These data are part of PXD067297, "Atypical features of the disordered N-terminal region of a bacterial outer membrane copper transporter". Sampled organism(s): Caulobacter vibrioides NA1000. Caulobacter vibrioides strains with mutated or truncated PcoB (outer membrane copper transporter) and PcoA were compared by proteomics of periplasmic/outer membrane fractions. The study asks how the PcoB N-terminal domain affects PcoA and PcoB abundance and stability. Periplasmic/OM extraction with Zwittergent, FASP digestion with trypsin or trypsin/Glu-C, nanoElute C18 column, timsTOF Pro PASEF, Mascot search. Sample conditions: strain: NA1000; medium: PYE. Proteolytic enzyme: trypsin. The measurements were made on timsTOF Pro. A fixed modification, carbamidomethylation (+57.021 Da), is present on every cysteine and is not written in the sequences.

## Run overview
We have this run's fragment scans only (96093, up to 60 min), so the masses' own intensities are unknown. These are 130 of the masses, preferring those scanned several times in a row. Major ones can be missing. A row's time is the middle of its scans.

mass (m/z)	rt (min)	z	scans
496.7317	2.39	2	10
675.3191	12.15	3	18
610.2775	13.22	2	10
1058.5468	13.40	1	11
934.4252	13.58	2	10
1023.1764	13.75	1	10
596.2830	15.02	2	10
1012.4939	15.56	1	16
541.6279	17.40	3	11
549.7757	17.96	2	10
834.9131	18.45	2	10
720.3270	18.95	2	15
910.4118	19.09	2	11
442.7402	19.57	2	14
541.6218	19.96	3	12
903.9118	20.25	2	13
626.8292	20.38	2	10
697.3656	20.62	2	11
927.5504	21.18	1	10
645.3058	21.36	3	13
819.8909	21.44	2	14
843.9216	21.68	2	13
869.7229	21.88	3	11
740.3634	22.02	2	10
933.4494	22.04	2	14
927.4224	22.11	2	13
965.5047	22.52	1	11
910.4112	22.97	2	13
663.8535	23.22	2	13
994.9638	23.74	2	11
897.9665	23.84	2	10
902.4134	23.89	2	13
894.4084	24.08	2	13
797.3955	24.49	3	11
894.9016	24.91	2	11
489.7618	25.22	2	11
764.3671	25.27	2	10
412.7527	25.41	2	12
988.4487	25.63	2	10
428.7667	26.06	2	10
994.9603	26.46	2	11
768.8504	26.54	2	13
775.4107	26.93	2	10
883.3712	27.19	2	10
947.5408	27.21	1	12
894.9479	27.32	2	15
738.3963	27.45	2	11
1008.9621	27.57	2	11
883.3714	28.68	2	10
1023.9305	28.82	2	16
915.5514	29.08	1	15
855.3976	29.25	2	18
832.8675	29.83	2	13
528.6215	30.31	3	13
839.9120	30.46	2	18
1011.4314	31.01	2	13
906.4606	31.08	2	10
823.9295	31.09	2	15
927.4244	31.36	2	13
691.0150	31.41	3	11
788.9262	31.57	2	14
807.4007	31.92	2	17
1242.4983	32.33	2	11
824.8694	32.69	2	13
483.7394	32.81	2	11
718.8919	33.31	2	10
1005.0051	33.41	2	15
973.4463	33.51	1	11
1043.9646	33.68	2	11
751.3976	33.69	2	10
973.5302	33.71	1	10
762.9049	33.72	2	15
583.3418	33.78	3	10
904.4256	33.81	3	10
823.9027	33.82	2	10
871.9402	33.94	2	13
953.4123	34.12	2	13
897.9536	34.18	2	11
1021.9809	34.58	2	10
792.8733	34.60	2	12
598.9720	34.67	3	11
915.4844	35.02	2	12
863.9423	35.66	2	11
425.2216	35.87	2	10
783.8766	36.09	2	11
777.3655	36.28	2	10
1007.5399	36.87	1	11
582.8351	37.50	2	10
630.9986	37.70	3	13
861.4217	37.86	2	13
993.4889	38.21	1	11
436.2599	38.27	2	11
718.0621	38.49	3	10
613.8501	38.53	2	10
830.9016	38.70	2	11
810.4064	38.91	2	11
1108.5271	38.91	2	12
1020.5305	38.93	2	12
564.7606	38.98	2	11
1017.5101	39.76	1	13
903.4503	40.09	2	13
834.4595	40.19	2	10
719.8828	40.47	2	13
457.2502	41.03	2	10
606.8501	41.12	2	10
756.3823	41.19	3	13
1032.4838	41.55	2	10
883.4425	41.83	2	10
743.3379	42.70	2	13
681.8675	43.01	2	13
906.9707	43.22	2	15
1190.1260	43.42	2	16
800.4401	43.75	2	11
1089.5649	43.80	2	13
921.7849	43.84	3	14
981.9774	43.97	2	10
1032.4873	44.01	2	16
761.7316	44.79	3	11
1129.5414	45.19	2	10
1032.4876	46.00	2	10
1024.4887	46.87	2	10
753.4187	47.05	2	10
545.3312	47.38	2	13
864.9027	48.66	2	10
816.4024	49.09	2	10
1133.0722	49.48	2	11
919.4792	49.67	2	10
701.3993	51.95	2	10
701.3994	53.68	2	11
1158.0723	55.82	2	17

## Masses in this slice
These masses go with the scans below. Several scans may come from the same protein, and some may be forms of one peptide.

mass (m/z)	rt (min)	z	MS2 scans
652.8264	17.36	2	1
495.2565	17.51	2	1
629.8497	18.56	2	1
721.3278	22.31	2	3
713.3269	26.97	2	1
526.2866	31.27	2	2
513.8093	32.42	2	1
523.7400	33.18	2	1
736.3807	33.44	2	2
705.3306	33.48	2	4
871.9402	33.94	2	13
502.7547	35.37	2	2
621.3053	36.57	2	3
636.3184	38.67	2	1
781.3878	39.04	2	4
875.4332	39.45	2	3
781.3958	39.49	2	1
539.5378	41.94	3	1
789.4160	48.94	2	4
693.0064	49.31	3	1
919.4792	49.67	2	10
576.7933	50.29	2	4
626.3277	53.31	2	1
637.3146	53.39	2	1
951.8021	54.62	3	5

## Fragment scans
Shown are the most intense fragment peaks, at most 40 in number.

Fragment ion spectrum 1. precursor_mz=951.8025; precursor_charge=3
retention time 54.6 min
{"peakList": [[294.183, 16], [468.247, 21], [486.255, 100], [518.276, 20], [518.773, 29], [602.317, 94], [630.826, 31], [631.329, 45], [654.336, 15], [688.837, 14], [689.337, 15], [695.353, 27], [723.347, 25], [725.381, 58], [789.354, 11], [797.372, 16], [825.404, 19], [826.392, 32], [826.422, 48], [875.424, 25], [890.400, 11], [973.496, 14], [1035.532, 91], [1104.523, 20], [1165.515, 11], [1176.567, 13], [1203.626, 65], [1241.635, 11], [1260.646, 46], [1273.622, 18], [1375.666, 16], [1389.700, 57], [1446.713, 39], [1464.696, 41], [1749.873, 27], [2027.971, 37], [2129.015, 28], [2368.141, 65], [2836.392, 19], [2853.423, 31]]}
Assigned peaks:
294.183 y2 +FK
825.404 y7
1035.532 y9 +PI
518.276 y9++
1203.626 y11 +PA
602.317 y11++
1260.646 y12 +G
630.826 y12++
1389.700 y13 +E
695.353 y13++
1749.873 y17
875.424 y17++
2027.971 y19 +FM
2129.015 y20 +T
2368.141 y23 +PAA
486.255 b5
654.336 b7 +PA
725.381 b8 +A
826.422 b9 +T
973.496 b10 +F
1104.523 b11 +M
1464.696 b15
468.247 b5-H2O
1375.666 b14-H2O
1446.713 b15-H2O
631.329 y12++ M+1
Proposed peptides:
- VGDTLPAATFMTSTAEGPAPISTDDIFK, 90%

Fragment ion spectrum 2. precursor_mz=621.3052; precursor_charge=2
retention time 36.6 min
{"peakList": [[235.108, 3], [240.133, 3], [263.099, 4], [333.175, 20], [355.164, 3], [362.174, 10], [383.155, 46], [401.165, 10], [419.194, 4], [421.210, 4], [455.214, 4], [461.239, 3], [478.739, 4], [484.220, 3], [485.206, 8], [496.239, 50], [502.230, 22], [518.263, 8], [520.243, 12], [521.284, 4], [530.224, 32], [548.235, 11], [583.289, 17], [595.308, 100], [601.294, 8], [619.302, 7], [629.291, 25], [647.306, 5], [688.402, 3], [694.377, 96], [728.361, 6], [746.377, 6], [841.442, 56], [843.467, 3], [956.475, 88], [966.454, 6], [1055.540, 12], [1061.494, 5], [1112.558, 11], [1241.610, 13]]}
Assigned peaks:
333.175 y3 +DAK
496.239 y4 +Y
595.308 y5 +V
694.377 y6 +V
841.442 y7 +F
956.475 y8 +D
478.739 y8++
1055.540 y9 +V
1112.558 y10 +G
401.165 b4
548.235 b5 +F
647.306 b6 +V
746.377 b7 +V
383.155 b4-H2O
530.224 b5-H2O
629.291 b6-H2O
728.361 b7-H2O
520.243 a5
1241.610 p
419.194 int(GVDF)
461.239 int(VDFV)
Proposed peptides:
- EGVDFVVYDAK, 99%

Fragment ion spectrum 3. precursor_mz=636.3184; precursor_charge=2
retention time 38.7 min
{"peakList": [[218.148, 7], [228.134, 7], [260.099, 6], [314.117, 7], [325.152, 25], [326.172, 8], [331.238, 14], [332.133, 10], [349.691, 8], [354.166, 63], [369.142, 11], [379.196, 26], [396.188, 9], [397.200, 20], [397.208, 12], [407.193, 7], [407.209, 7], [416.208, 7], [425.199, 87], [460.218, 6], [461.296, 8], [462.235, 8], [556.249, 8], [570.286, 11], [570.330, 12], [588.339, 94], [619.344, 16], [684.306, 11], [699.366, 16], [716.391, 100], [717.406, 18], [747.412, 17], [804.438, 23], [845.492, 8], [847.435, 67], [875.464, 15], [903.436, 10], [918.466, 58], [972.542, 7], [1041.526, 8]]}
Assigned peaks:
218.148 y2 +AK
331.238 y3 +I
588.339 y5 +EQ
716.391 y6 +Q
847.435 y7 +M
918.466 y8 +A
354.166 b3 +[-17.0265]-QLE
425.199 b4 +A
556.249 b5 +M
684.306 b6 +Q
570.330 y5-H2O
699.366 y6-NH3
349.691 y6-H2O++
407.193 b4-H2O
326.172 a3
397.208 a4
Proposed peptides:
- [-17.0265]-QLEAMQEQIAK, 99%

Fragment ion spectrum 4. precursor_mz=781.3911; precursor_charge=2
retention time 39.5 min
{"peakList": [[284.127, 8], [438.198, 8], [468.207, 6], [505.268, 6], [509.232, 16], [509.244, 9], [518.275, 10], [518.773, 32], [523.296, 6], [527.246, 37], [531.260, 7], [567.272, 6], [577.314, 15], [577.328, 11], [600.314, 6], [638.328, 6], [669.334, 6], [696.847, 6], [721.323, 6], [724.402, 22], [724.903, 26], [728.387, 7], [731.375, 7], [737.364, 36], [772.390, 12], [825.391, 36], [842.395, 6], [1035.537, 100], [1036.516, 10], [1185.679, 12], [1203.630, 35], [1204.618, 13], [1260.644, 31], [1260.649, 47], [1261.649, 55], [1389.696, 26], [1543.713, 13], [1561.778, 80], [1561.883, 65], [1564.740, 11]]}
Relative to scan 1, the neutral mass is about 1291.62 Da lighter. Shared peaks include scan 1's y7, y9, y9++, y11, y12 and y13.
Assigned peaks:
825.391 y7
1035.537 y9 +PI
518.275 y9++
1203.630 y11 +PA
1260.649 y12 +G
1389.696 y13 +E
527.246 b6
505.268 y4-NH3
284.127 b3-H2O
438.198 b5-H2O
509.232 b6-H2O
772.390 p-H2O++
1561.778 p
1261.649 y12 M+1
Proposed peptides:
- TAEGPAPISTDDIFK, 90%

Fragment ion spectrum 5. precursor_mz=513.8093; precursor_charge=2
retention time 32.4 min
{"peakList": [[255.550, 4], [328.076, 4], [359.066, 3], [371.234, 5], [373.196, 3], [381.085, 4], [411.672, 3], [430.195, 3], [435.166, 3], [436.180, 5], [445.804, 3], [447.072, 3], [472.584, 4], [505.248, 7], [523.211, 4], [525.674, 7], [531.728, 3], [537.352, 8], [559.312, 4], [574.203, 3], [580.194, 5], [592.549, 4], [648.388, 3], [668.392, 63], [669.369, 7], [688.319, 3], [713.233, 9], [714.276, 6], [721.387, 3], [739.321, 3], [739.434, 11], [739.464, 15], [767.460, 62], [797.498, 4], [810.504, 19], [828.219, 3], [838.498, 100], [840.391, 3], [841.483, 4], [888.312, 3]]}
Assigned peaks: none made
Proposed peptides: no reliable match

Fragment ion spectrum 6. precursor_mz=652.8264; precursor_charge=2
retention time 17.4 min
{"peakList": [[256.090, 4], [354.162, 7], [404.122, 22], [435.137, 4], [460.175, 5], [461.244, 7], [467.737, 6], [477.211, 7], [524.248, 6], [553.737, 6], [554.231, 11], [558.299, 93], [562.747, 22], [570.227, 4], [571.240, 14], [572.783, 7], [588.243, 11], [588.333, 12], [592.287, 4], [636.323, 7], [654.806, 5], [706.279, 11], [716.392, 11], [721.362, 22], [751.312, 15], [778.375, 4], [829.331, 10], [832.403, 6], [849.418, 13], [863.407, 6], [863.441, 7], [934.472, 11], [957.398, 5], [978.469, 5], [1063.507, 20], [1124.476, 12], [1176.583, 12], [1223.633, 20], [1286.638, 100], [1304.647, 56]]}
Assigned peaks:
588.333 y5
716.392 y6 +Q
863.441 y7 +M[+15.9949]
934.472 y8 +A
467.737 y8++
1063.507 y9 +E
1176.583 y10 +L
354.162 b3-NH3
829.331 b7-NH3
957.398 b8-NH3
1304.647 p
Proposed peptides:
- QLEAM[+15.9949]QEQIAK, 99%

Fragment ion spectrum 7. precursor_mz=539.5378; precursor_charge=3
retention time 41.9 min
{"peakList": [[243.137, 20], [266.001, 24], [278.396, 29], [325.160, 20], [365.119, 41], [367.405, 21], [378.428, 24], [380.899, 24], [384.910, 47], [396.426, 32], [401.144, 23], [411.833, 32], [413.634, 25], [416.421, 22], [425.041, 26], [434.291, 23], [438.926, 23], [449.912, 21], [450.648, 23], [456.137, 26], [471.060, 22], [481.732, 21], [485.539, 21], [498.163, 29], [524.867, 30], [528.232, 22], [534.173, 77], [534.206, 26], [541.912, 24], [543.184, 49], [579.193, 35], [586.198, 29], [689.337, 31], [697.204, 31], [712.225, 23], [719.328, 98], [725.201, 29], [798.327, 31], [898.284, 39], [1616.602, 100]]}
Assigned peaks: none made
Proposed peptides: unidentified

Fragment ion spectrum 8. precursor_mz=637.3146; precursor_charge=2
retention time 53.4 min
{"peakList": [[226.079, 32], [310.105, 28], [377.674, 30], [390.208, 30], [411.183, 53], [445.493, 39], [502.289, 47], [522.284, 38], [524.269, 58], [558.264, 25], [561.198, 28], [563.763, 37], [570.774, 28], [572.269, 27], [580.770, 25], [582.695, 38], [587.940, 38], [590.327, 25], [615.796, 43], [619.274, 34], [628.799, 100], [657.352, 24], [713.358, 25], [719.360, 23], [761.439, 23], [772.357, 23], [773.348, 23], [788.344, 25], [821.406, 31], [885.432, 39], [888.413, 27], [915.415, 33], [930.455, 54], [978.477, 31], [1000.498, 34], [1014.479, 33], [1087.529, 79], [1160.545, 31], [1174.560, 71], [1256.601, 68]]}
Assigned peaks:
502.289 y4
1000.498 y8
1087.529 y9 +S
1174.560 y10 +S
772.357 b7
885.432 b8 +L
1014.479 b9 +E
628.799 p-NH3++
Proposed peptides:
- VSSAEYLLEQL + a sodium ion in place of a proton (+21.982 Da) (site open), 90%

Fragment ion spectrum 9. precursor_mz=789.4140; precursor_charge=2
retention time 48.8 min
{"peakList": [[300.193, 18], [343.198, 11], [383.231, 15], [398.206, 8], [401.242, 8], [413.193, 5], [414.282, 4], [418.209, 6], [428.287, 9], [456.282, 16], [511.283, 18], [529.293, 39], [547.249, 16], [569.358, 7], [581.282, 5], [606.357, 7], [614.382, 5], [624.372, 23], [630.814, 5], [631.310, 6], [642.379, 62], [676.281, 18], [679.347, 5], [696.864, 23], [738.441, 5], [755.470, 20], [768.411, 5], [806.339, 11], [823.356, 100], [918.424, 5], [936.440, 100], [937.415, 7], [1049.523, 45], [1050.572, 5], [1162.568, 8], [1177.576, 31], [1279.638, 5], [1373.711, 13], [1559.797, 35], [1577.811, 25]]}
Assigned peaks:
418.209 y3 +ENR
547.249 y4 +E
676.281 y5 +E
823.356 y6 +F
936.440 y7 +I
1049.523 y8 +I
1177.576 y9 +Q
300.193 b3 +SVL
401.242 b4 +T
529.293 b5 +Q
642.379 b6 +I
755.470 b7 +I
806.339 y6-NH3
918.424 y7-H2O
630.814 y10-H2O++
631.310 y10-NH3++
1373.711 y11-H2O
383.231 b4-H2O
511.283 b5-H2O
624.372 b6-H2O
738.441 b7-NH3
614.382 a6
1577.811 p
343.198 int(LTQ)
456.282 int(LTQI)
Proposed peptides:
- SVLTQIIFEEENR, 99%

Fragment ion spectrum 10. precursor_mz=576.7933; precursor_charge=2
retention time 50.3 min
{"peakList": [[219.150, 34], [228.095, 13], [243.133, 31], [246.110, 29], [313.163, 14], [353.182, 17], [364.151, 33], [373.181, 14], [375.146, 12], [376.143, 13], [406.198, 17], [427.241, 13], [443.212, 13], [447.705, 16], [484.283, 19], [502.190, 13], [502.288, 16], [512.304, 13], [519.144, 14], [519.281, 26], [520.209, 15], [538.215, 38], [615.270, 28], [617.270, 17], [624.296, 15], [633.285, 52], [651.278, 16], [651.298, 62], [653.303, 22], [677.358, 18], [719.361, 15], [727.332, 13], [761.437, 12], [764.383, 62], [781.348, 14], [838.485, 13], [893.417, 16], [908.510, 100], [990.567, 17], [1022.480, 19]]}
Relative to scan 8, this peptide measures about 121.04 Da lighter. Shared peaks include scan 8's y4. Moved by the same mass: scan 8's b8 to 764.383 (b7 here), b9 to 893.417 (b8 here).
Assigned peaks:
502.288 y4
246.110 b3 +SSA
375.146 b4 +E
538.215 b5 +Y
651.298 b6 +L
764.383 b7 +L
893.417 b8 +E
243.133 y2-NH3
484.283 y4-H2O
228.095 b3-H2O
520.209 b5-H2O
633.285 b6-H2O
364.151 int(AEY)
406.198 int(EYL)
519.281 int(EYLL)
Proposed peptides:
- SSAEYLLEQL, 99%

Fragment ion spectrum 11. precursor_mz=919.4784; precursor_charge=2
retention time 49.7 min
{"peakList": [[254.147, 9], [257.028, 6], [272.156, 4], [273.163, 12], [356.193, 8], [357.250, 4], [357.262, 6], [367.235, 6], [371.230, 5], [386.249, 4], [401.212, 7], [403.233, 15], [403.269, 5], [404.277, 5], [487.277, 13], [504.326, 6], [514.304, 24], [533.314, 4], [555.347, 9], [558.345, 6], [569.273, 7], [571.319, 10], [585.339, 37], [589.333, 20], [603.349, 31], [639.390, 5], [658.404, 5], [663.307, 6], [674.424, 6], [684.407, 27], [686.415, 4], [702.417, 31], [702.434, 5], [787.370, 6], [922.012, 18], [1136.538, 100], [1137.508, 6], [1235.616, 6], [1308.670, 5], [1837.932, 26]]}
Assigned peaks:
663.307 y6
1136.538 y11
1235.616 y12 +V
272.156 b3 +TVA
603.349 b6 +LFA
702.417 b7 +V
254.147 b3-H2O
367.235 b4-H2O
514.304 b5-H2O
585.339 b6-H2O
684.407 b7-H2O
674.424 a7
403.233 int(ALFA)
Proposed peptides:
- TVALFAVPGAFTPTCSAK, 60%
- something else, 40%

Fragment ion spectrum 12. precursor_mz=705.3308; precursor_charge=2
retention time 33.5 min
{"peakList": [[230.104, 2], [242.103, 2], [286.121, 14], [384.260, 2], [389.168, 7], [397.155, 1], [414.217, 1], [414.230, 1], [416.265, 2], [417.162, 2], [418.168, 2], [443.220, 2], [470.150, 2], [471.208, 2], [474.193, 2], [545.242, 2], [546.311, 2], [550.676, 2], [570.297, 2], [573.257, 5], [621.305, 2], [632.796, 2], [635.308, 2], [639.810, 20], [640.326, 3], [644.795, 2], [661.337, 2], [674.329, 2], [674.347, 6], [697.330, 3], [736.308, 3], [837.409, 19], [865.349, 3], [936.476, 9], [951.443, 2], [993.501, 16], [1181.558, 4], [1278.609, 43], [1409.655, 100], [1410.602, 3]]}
Assigned peaks:
416.265 y3 +QIR
674.347 y5 +EE
837.409 y6 +Y
936.476 y7 +V
993.501 y8 +G
1181.558 y10 +GM
1278.609 y11 +P
639.810 y11++
286.121 b3 +MPG
417.162 b4 +M
573.257 b6 +GV
736.308 b7 +Y
865.349 b8 +E
389.168 a4
1409.655 p
Proposed peptides:
- MPGMGVYEEQIR, 99%

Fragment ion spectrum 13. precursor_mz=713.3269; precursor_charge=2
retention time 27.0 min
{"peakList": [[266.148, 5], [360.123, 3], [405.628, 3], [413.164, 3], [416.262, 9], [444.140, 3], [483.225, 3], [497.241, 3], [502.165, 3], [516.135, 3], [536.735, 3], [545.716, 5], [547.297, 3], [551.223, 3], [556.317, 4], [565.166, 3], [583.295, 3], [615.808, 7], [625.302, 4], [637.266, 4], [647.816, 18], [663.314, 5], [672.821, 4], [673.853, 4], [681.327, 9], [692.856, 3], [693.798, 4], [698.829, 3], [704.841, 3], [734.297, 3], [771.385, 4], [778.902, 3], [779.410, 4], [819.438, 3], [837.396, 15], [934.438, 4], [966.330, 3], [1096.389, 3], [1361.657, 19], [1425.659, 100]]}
Compared with scan 12, the neutral mass is about 15.99 Da heavier. The peaks in common include scan 12's y3 and y6. Moved by the same mass, divided by the ion's charge: that scan's y11++ to 647.816.
Assigned peaks:
416.262 y3 +QIR
837.396 y6 +YEE
647.816 y11++
615.808 y11-CH4SO++
734.297 b7-H2O
681.327 p-CH4SO++
1425.659 p
Proposed peptides:
- MPGM[+15.9949]GVYEEQIR, 85%
- something else, 15%

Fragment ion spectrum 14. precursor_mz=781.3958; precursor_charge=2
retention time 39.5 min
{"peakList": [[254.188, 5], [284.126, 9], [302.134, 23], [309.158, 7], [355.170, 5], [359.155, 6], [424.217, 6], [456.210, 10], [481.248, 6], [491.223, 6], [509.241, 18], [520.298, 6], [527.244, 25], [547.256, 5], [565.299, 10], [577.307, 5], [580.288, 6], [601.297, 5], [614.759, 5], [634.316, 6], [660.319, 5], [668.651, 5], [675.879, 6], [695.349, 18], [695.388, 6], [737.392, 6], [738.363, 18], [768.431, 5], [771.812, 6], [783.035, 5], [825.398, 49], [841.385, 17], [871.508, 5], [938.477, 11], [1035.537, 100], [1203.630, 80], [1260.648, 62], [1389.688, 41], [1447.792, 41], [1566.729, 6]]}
The same precursor as scan 4 and at about the same time. Shared peaks include scan 4's b6, y7, y9, y11, y12 and y13.
Assigned peaks:
738.363 y6
825.398 y7 +S
938.477 y8 +I
1035.537 y9 +P
1203.630 y11 +PA
1260.648 y12 +G
1389.688 y13 +E
695.349 y13++
302.134 b3 +TAE
359.155 b4 +G
456.210 b5 +P
527.244 b6 +A
737.392 b8 +PI
284.126 b3-H2O
509.241 b6-H2O
Proposed peptides:
- TAEGPAPISTDDIFK, 99%

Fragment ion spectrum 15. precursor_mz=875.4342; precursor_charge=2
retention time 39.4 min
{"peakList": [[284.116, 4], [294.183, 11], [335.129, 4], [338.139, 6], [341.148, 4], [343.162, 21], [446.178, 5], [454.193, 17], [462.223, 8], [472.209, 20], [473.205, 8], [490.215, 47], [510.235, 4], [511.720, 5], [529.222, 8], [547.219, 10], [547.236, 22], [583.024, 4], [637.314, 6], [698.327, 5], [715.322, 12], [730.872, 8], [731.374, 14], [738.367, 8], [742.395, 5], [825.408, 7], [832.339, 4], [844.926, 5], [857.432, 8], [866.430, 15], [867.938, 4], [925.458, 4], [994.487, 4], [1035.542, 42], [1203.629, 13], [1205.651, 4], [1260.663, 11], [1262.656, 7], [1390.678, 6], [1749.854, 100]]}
Compared with scan 14, this peptide measures about 188.08 Da heavier. Recurring here: that scan's y6, y7, y9, y11 and y12. Shifted by that mass: that scan's b3 to 490.215 (b5 here), b4 to 547.236 (b6 here), b6 to 715.322 (b8 here), b8 to 925.458 (b10 here).
Assigned peaks:
294.183 y2 +FK
637.314 y5 +DDI
738.367 y6 +T
825.408 y7 +S
1035.542 y9 +PI
1203.629 y11 +PA
1260.663 y12 +G
730.872 y14++ +AE
490.215 b5
547.236 b6 +G
715.322 b8 +PA
925.458 b10 +PI
343.162 b4-H2O
472.209 b5-H2O
529.222 b6-H2O
994.487 b11-H2O
462.223 a5
866.430 p-H2O++
1749.854 p
Proposed peptides:
- TSTAEGPAPISTDDIFK, 99%

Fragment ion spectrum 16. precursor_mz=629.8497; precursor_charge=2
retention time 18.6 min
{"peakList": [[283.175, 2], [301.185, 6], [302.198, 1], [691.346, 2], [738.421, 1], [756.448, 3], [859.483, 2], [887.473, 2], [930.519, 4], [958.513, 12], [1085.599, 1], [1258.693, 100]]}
Assigned peaks:
301.185 y3 +PGK
691.346 y7
756.448 b7
887.473 b8 +M
958.513 b9 +A
283.175 y3-H2O
738.421 b7-H2O
859.483 a8
930.519 a9
1258.693 p
Proposed peptides:
- LRGQLSTMAPGK, 90%

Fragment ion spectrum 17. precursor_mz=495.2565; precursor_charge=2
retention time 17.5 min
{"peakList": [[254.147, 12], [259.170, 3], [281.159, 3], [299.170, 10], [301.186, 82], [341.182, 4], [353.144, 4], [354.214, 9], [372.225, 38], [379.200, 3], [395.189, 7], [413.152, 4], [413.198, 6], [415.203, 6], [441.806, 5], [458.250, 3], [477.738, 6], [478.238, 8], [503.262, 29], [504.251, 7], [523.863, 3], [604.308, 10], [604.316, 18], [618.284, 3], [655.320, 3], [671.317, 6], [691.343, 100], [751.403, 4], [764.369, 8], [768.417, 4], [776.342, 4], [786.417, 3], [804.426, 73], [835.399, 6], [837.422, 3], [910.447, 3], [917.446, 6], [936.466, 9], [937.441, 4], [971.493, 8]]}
Relative to scan 16, this peptide measures about 269.19 Da lighter. Shared peaks include that scan's y3 and y7. Shifted by that mass: that scan's b8 to 618.284 (b6 here).
Assigned peaks:
301.186 y3 +PGK
372.225 y4 +A
503.262 y5 +M
604.316 y6 +T
691.343 y7 +S
804.426 y8 +L
299.170 b3 +GQL
618.284 b6 +STM
354.214 y4-H2O
786.417 y8-H2O
281.159 b3-H2O
671.317 b7-H2O
Proposed peptides:
- GQLSTMAPGK, 99%

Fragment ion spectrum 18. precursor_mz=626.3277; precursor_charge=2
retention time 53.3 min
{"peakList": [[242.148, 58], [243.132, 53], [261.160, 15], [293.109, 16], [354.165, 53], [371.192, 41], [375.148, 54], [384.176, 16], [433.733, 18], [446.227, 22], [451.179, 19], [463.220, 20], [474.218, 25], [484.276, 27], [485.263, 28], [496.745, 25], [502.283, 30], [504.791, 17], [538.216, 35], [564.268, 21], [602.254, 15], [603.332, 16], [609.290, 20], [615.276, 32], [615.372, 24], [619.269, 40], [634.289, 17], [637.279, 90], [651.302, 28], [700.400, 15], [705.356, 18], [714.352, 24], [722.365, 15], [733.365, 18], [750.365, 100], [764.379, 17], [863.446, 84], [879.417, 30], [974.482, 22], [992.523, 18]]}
Against scan 10, this peptide measures about 99.07 Da heavier. Shared peaks include that scan's y4. Moved by the same mass: scan 10's b4 to 474.218 (b5 here), b5 to 637.279 (b6 here), b6 to 750.365 (b7 here), b7 to 863.446 (b8 here).
Assigned peaks:
502.283 y4
615.372 y5 +L
474.218 b5
637.279 b6 +Y
750.365 b7 +L
863.446 b8 +L
242.148 y2-H2O
243.132 y2-NH3
371.192 y3-H2O
484.276 y4-H2O
485.263 y4-NH3
619.269 b6-H2O
974.482 b9-H2O
609.290 a6
722.365 a7
375.148 int(SSAE)
451.179 int(SAEY)
Proposed peptides:
- VSSAEYLLEQL, 90%

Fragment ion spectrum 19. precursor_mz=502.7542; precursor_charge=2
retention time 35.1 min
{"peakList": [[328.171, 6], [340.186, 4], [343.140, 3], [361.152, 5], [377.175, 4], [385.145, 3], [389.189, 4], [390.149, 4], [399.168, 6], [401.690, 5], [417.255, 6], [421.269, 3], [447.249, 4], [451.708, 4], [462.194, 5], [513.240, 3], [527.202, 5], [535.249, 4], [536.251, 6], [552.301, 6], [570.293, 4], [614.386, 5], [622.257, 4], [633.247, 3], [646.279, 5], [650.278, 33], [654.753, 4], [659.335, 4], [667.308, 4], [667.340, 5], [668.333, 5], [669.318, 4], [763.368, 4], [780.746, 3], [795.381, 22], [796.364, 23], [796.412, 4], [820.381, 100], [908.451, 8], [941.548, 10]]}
Assigned peaks:
535.249 y5
650.278 y6 +D
763.368 y7 +L
820.381 y8 +G
633.247 y6-NH3
401.690 y8-H2O++
Proposed peptides:
- AIGLDFDGS[-18.0106]K, 20%
- AIGLDFD[-18.0106]GSK, 20%
- something else, 60%

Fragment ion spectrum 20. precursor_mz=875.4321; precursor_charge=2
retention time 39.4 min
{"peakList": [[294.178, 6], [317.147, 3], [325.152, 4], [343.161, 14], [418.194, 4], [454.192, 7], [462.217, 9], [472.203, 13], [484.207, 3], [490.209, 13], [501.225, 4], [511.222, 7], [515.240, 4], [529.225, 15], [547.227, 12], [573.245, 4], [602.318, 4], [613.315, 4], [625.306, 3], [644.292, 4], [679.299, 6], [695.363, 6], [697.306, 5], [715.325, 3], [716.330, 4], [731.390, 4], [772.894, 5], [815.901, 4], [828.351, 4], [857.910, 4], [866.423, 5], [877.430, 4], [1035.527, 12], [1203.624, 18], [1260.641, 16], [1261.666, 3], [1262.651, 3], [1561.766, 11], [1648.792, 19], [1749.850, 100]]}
Same precursor as scan 15 and at about the same time. The peaks in common include scan 15's b5, b6, b8, y2, y9, y11 and y12.
Assigned peaks:
294.178 y2 +FK
1035.527 y9
1203.624 y11 +PA
602.318 y11++
1260.641 y12 +G
1561.766 y15 +TAE
1648.792 y16 +S
490.209 b5
547.227 b6 +G
644.292 b7 +P
715.325 b8 +A
815.901 y16-H2O++
343.161 b4-H2O
472.203 b5-H2O
529.225 b6-H2O
697.306 b8-H2O
462.217 a5
866.423 p-H2O++
1749.850 p
Proposed peptides:
- TSTAEGPAPISTDDIFK, 90%

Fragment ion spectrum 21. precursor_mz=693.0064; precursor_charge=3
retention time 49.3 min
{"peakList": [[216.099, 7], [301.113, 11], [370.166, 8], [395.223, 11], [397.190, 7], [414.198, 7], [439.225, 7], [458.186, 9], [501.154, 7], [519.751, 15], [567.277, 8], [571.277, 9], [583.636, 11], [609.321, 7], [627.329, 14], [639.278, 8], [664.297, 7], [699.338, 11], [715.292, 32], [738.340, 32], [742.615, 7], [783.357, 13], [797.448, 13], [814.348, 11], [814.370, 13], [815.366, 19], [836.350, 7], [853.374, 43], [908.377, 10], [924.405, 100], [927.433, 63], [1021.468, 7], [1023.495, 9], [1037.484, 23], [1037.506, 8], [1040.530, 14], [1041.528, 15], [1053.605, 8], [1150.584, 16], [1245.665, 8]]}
Assigned peaks:
395.223 y3 +FTK
567.277 y5 +GD
738.340 y7 +GN
853.374 y8 +D
924.405 y9 +A
1037.484 y10 +I
1150.584 y11 +L
301.113 b3 +DQG
414.198 b4 +I
715.292 b7 +DGE
814.348 b8 +V
927.433 b9 +L
1040.530 b10 +L
664.297 y6-NH3
836.350 y8-NH3
1245.665 y12-H2O
1023.495 b10-NH3
216.099 a2
1041.528 b10 M+1
Proposed peptides:
- DQGIDGEVLLIADGNGDFTK, 99%

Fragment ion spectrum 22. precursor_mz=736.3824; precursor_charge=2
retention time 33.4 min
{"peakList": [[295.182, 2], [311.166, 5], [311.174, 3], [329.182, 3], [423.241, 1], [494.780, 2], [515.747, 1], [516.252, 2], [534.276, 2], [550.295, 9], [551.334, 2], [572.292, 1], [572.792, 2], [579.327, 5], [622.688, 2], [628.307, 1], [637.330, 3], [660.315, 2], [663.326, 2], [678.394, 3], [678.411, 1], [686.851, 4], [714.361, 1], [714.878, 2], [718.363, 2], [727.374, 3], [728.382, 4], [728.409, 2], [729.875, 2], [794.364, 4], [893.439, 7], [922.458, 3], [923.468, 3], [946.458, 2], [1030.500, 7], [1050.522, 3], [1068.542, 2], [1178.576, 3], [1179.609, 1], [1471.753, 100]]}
Assigned peaks:
550.295 y5
794.364 y7 +ED
893.439 y8 +V
1030.500 y9 +H
515.747 y9++
572.292 y10++ +L
686.851 y12++ +TQ
329.182 b3 +VTQ
579.327 b5 +LH
678.394 b6 +V
922.458 b8 +ED
1050.522 b10 +AG
1178.576 b11 +Q
663.326 b12++ +F
311.174 b3-H2O
727.374 p-H2O++
1471.753 p
572.792 y10++ M+1
Proposed peptides:
- VTQLHVEDAGQFK, 99%

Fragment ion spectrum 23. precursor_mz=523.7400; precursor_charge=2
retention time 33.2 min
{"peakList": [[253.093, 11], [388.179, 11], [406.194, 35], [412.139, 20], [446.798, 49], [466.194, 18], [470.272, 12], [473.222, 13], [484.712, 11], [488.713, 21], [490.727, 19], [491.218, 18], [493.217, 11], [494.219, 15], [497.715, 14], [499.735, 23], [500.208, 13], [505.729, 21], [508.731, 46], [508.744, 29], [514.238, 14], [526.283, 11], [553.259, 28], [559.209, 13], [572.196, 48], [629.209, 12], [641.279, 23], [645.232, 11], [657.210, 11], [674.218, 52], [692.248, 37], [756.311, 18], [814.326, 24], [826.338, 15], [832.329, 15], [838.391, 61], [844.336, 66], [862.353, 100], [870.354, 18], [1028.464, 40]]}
Assigned peaks:
406.194 y4
553.259 y5 +F
692.248 y6 +D[+23.9581]
862.353 y8 +GL
494.219 b5
641.279 b6 +F
756.311 b7 +D
388.179 y4-H2O
844.336 y8-H2O
Proposed peptides:
- AIGLDFDGSK and an aluminium ion in place of three protons (+23.958 Da), position not fixed by the fragments, 90%

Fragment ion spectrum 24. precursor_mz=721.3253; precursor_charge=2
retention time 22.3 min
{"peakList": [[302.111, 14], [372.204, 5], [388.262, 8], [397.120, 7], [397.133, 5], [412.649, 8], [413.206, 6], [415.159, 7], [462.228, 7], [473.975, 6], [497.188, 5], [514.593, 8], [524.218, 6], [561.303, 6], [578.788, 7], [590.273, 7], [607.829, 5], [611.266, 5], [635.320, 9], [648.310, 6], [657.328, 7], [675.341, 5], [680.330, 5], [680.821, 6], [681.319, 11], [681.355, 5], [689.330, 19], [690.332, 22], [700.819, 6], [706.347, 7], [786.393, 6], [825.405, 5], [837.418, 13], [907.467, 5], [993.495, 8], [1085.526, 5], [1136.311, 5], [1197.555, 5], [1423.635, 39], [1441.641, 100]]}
Assigned peaks:
837.418 y6
993.495 y8 +GV
1197.555 y10 +GM[+15.9949]
302.111 b3 +M[+15.9949]PG
657.328 y5-NH3
590.273 y10-H2O++
689.330 p-CH4SO++
1441.641 p
Proposed peptides:
- M[+15.9949]PGM[+15.9949]GVYEEQIR, 90%

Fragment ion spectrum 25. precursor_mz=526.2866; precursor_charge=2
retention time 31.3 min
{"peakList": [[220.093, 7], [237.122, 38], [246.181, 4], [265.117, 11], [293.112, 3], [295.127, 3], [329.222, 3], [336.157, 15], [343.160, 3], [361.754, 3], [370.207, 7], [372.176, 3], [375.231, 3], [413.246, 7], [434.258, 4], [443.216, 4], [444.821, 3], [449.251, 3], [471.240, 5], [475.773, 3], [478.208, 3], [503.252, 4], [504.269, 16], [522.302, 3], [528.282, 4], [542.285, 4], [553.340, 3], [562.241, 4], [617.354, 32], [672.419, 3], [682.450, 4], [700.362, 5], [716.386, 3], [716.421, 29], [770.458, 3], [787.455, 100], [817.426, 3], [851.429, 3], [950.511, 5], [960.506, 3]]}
Assigned peaks:
246.181 y2 +VK
375.231 y3 +E
504.269 y4 +E
617.354 y5 +L
716.421 y6 +V
787.455 y7 +A
950.511 y8 +Y
265.117 b2 +TY
336.157 b3 +A
237.122 a2
372.176 int(LEE)
Proposed peptides:
- TYAVLEEVK, 99%

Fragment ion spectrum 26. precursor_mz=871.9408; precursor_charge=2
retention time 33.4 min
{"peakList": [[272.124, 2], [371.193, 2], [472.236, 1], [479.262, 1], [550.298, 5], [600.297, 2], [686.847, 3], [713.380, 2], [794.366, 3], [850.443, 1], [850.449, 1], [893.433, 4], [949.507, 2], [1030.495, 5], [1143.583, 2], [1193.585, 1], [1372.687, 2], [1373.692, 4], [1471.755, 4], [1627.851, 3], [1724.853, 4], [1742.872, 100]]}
Relative to scan 22, this peptide measures about 271.12 Da heavier. Shared peaks include that scan's y5, y7, y8, y9 and y12++. Shifted by that mass: scan 22's b3 to 600.297 (b6 here), b5 to 850.443 (b8 here), b6 to 949.507 (b9 here), b8 to 1193.585 (b11 here).
Assigned peaks:
479.262 y4
550.298 y5 +A
794.366 y7 +ED
893.433 y8 +V
1030.495 y9 +H
1143.583 y10 +L
1372.687 y12 +TQ
686.847 y12++
1471.755 y13 +V
1627.851 y15 +GV
272.124 b3 +DGV
371.193 b4 +V
472.236 b5 +T
600.297 b6 +Q
713.380 b7 +L
850.443 b8 +H
949.507 b9 +V
1193.585 b11 +ED
1742.872 p
Proposed peptides:
- DGVVTQLHVEDAGQFK, 99%

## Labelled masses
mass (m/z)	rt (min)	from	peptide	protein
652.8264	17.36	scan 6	QLEAM[+15.9949]QEQIAK	Methyl-accepting chemotaxis protein (A0A0H3C4X3)
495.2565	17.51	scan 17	GQLSTMAPGK	Methyl-accepting chemotaxis protein (A0A0H3C4X3)
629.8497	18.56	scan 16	LRGQLSTMAPGK	Methyl-accepting chemotaxis protein (A0A0H3C4X3)
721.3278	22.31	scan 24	M[+15.9949]PGM[+15.9949]GVYEEQIR	Methyl-accepting chemotaxis protein (A0A0H3C4X3)
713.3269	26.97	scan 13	MPGM[+15.9949]GVYEEQIR	Methyl-accepting chemotaxis protein (A0A0H3C4X3)
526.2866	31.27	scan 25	TYAVLEEVK	putR
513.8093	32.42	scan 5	no label	-
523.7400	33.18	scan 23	AIGLDFDGSK with an aluminium ion in place of three protons (+23.958 Da); the site is not settled	Glutathione-dependent peroxiredoxin (A0A0H3CD91)
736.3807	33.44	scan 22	VTQLHVEDAGQFK	Glutathione-dependent peroxiredoxin (A0A0H3CD91)
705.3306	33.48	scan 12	MPGMGVYEEQIR	Methyl-accepting chemotaxis protein (A0A0H3C4X3)
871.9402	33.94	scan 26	DGVVTQLHVEDAGQFK	Glutathione-dependent peroxiredoxin (A0A0H3CD91)
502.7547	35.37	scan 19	AIGLDFDGS[-18.0106]K (only a guess)	Glutathione-dependent peroxiredoxin (A0A0H3CD91), if the peptide is right
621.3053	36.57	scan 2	EGVDFVVYDAK	Methyl-accepting chemotaxis protein (A0A0H3C4X3)
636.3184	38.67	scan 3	[-17.0265]-QLEAMQEQIAK	Methyl-accepting chemotaxis protein (A0A0H3C4X3)
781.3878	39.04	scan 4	TAEGPAPISTDDIFK	Glutathione-dependent peroxiredoxin (A0A0H3CD91)
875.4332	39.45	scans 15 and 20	TSTAEGPAPISTDDIFK	Glutathione-dependent peroxiredoxin (A0A0H3CD91)
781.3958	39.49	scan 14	TAEGPAPISTDDIFK	Glutathione-dependent peroxiredoxin (A0A0H3CD91)
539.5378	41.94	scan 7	no label	-
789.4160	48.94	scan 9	SVLTQIIFEEENR	Methyl-accepting chemotaxis protein (A0A0H3C4X3)
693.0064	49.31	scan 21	DQGIDGEVLLIADGNGDFTK	Glutathione-dependent peroxiredoxin (A0A0H3CD91)
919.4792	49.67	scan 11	TVALFAVPGAFTPTCSAK (uncertain)	Glutathione-dependent peroxiredoxin (A0A0H3CD91), if the peptide is right
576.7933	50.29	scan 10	SSAEYLLEQL	Glutathione-dependent peroxiredoxin (A0A0H3CD91)
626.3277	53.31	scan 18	VSSAEYLLEQL	Glutathione-dependent peroxiredoxin (A0A0H3CD91)
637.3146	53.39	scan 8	VSSAEYLLEQL with a sodium ion in place of a proton (+21.982 Da); the site is not settled	Glutathione-dependent peroxiredoxin (A0A0H3CD91)
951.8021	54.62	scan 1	VGDTLPAATFMTSTAEGPAPISTDDIFK	Glutathione-dependent peroxiredoxin (A0A0H3CD91)

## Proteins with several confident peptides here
- Scans 1, 4, 8, 10, 14, 15, 18, 20, 21, 22, 23 and 26: 9 peptides of Glutathione-dependent peroxiredoxin (CCNA_03505, A0A0H3CD91). These scans cover residues 5-32, 89-118 and 134-160 of its 160 residues. Scans 11 and 19 may belong here too.
- Scans 2, 3, 6, 9, 12, 13, 16, 17 and 24: 6 peptides of Methyl-accepting chemotaxis protein (CCNA_00543, A0A0H3C4X3). These scans cover residues 52-62, 70-82, 127-150 and 201-211 of its 216 residues.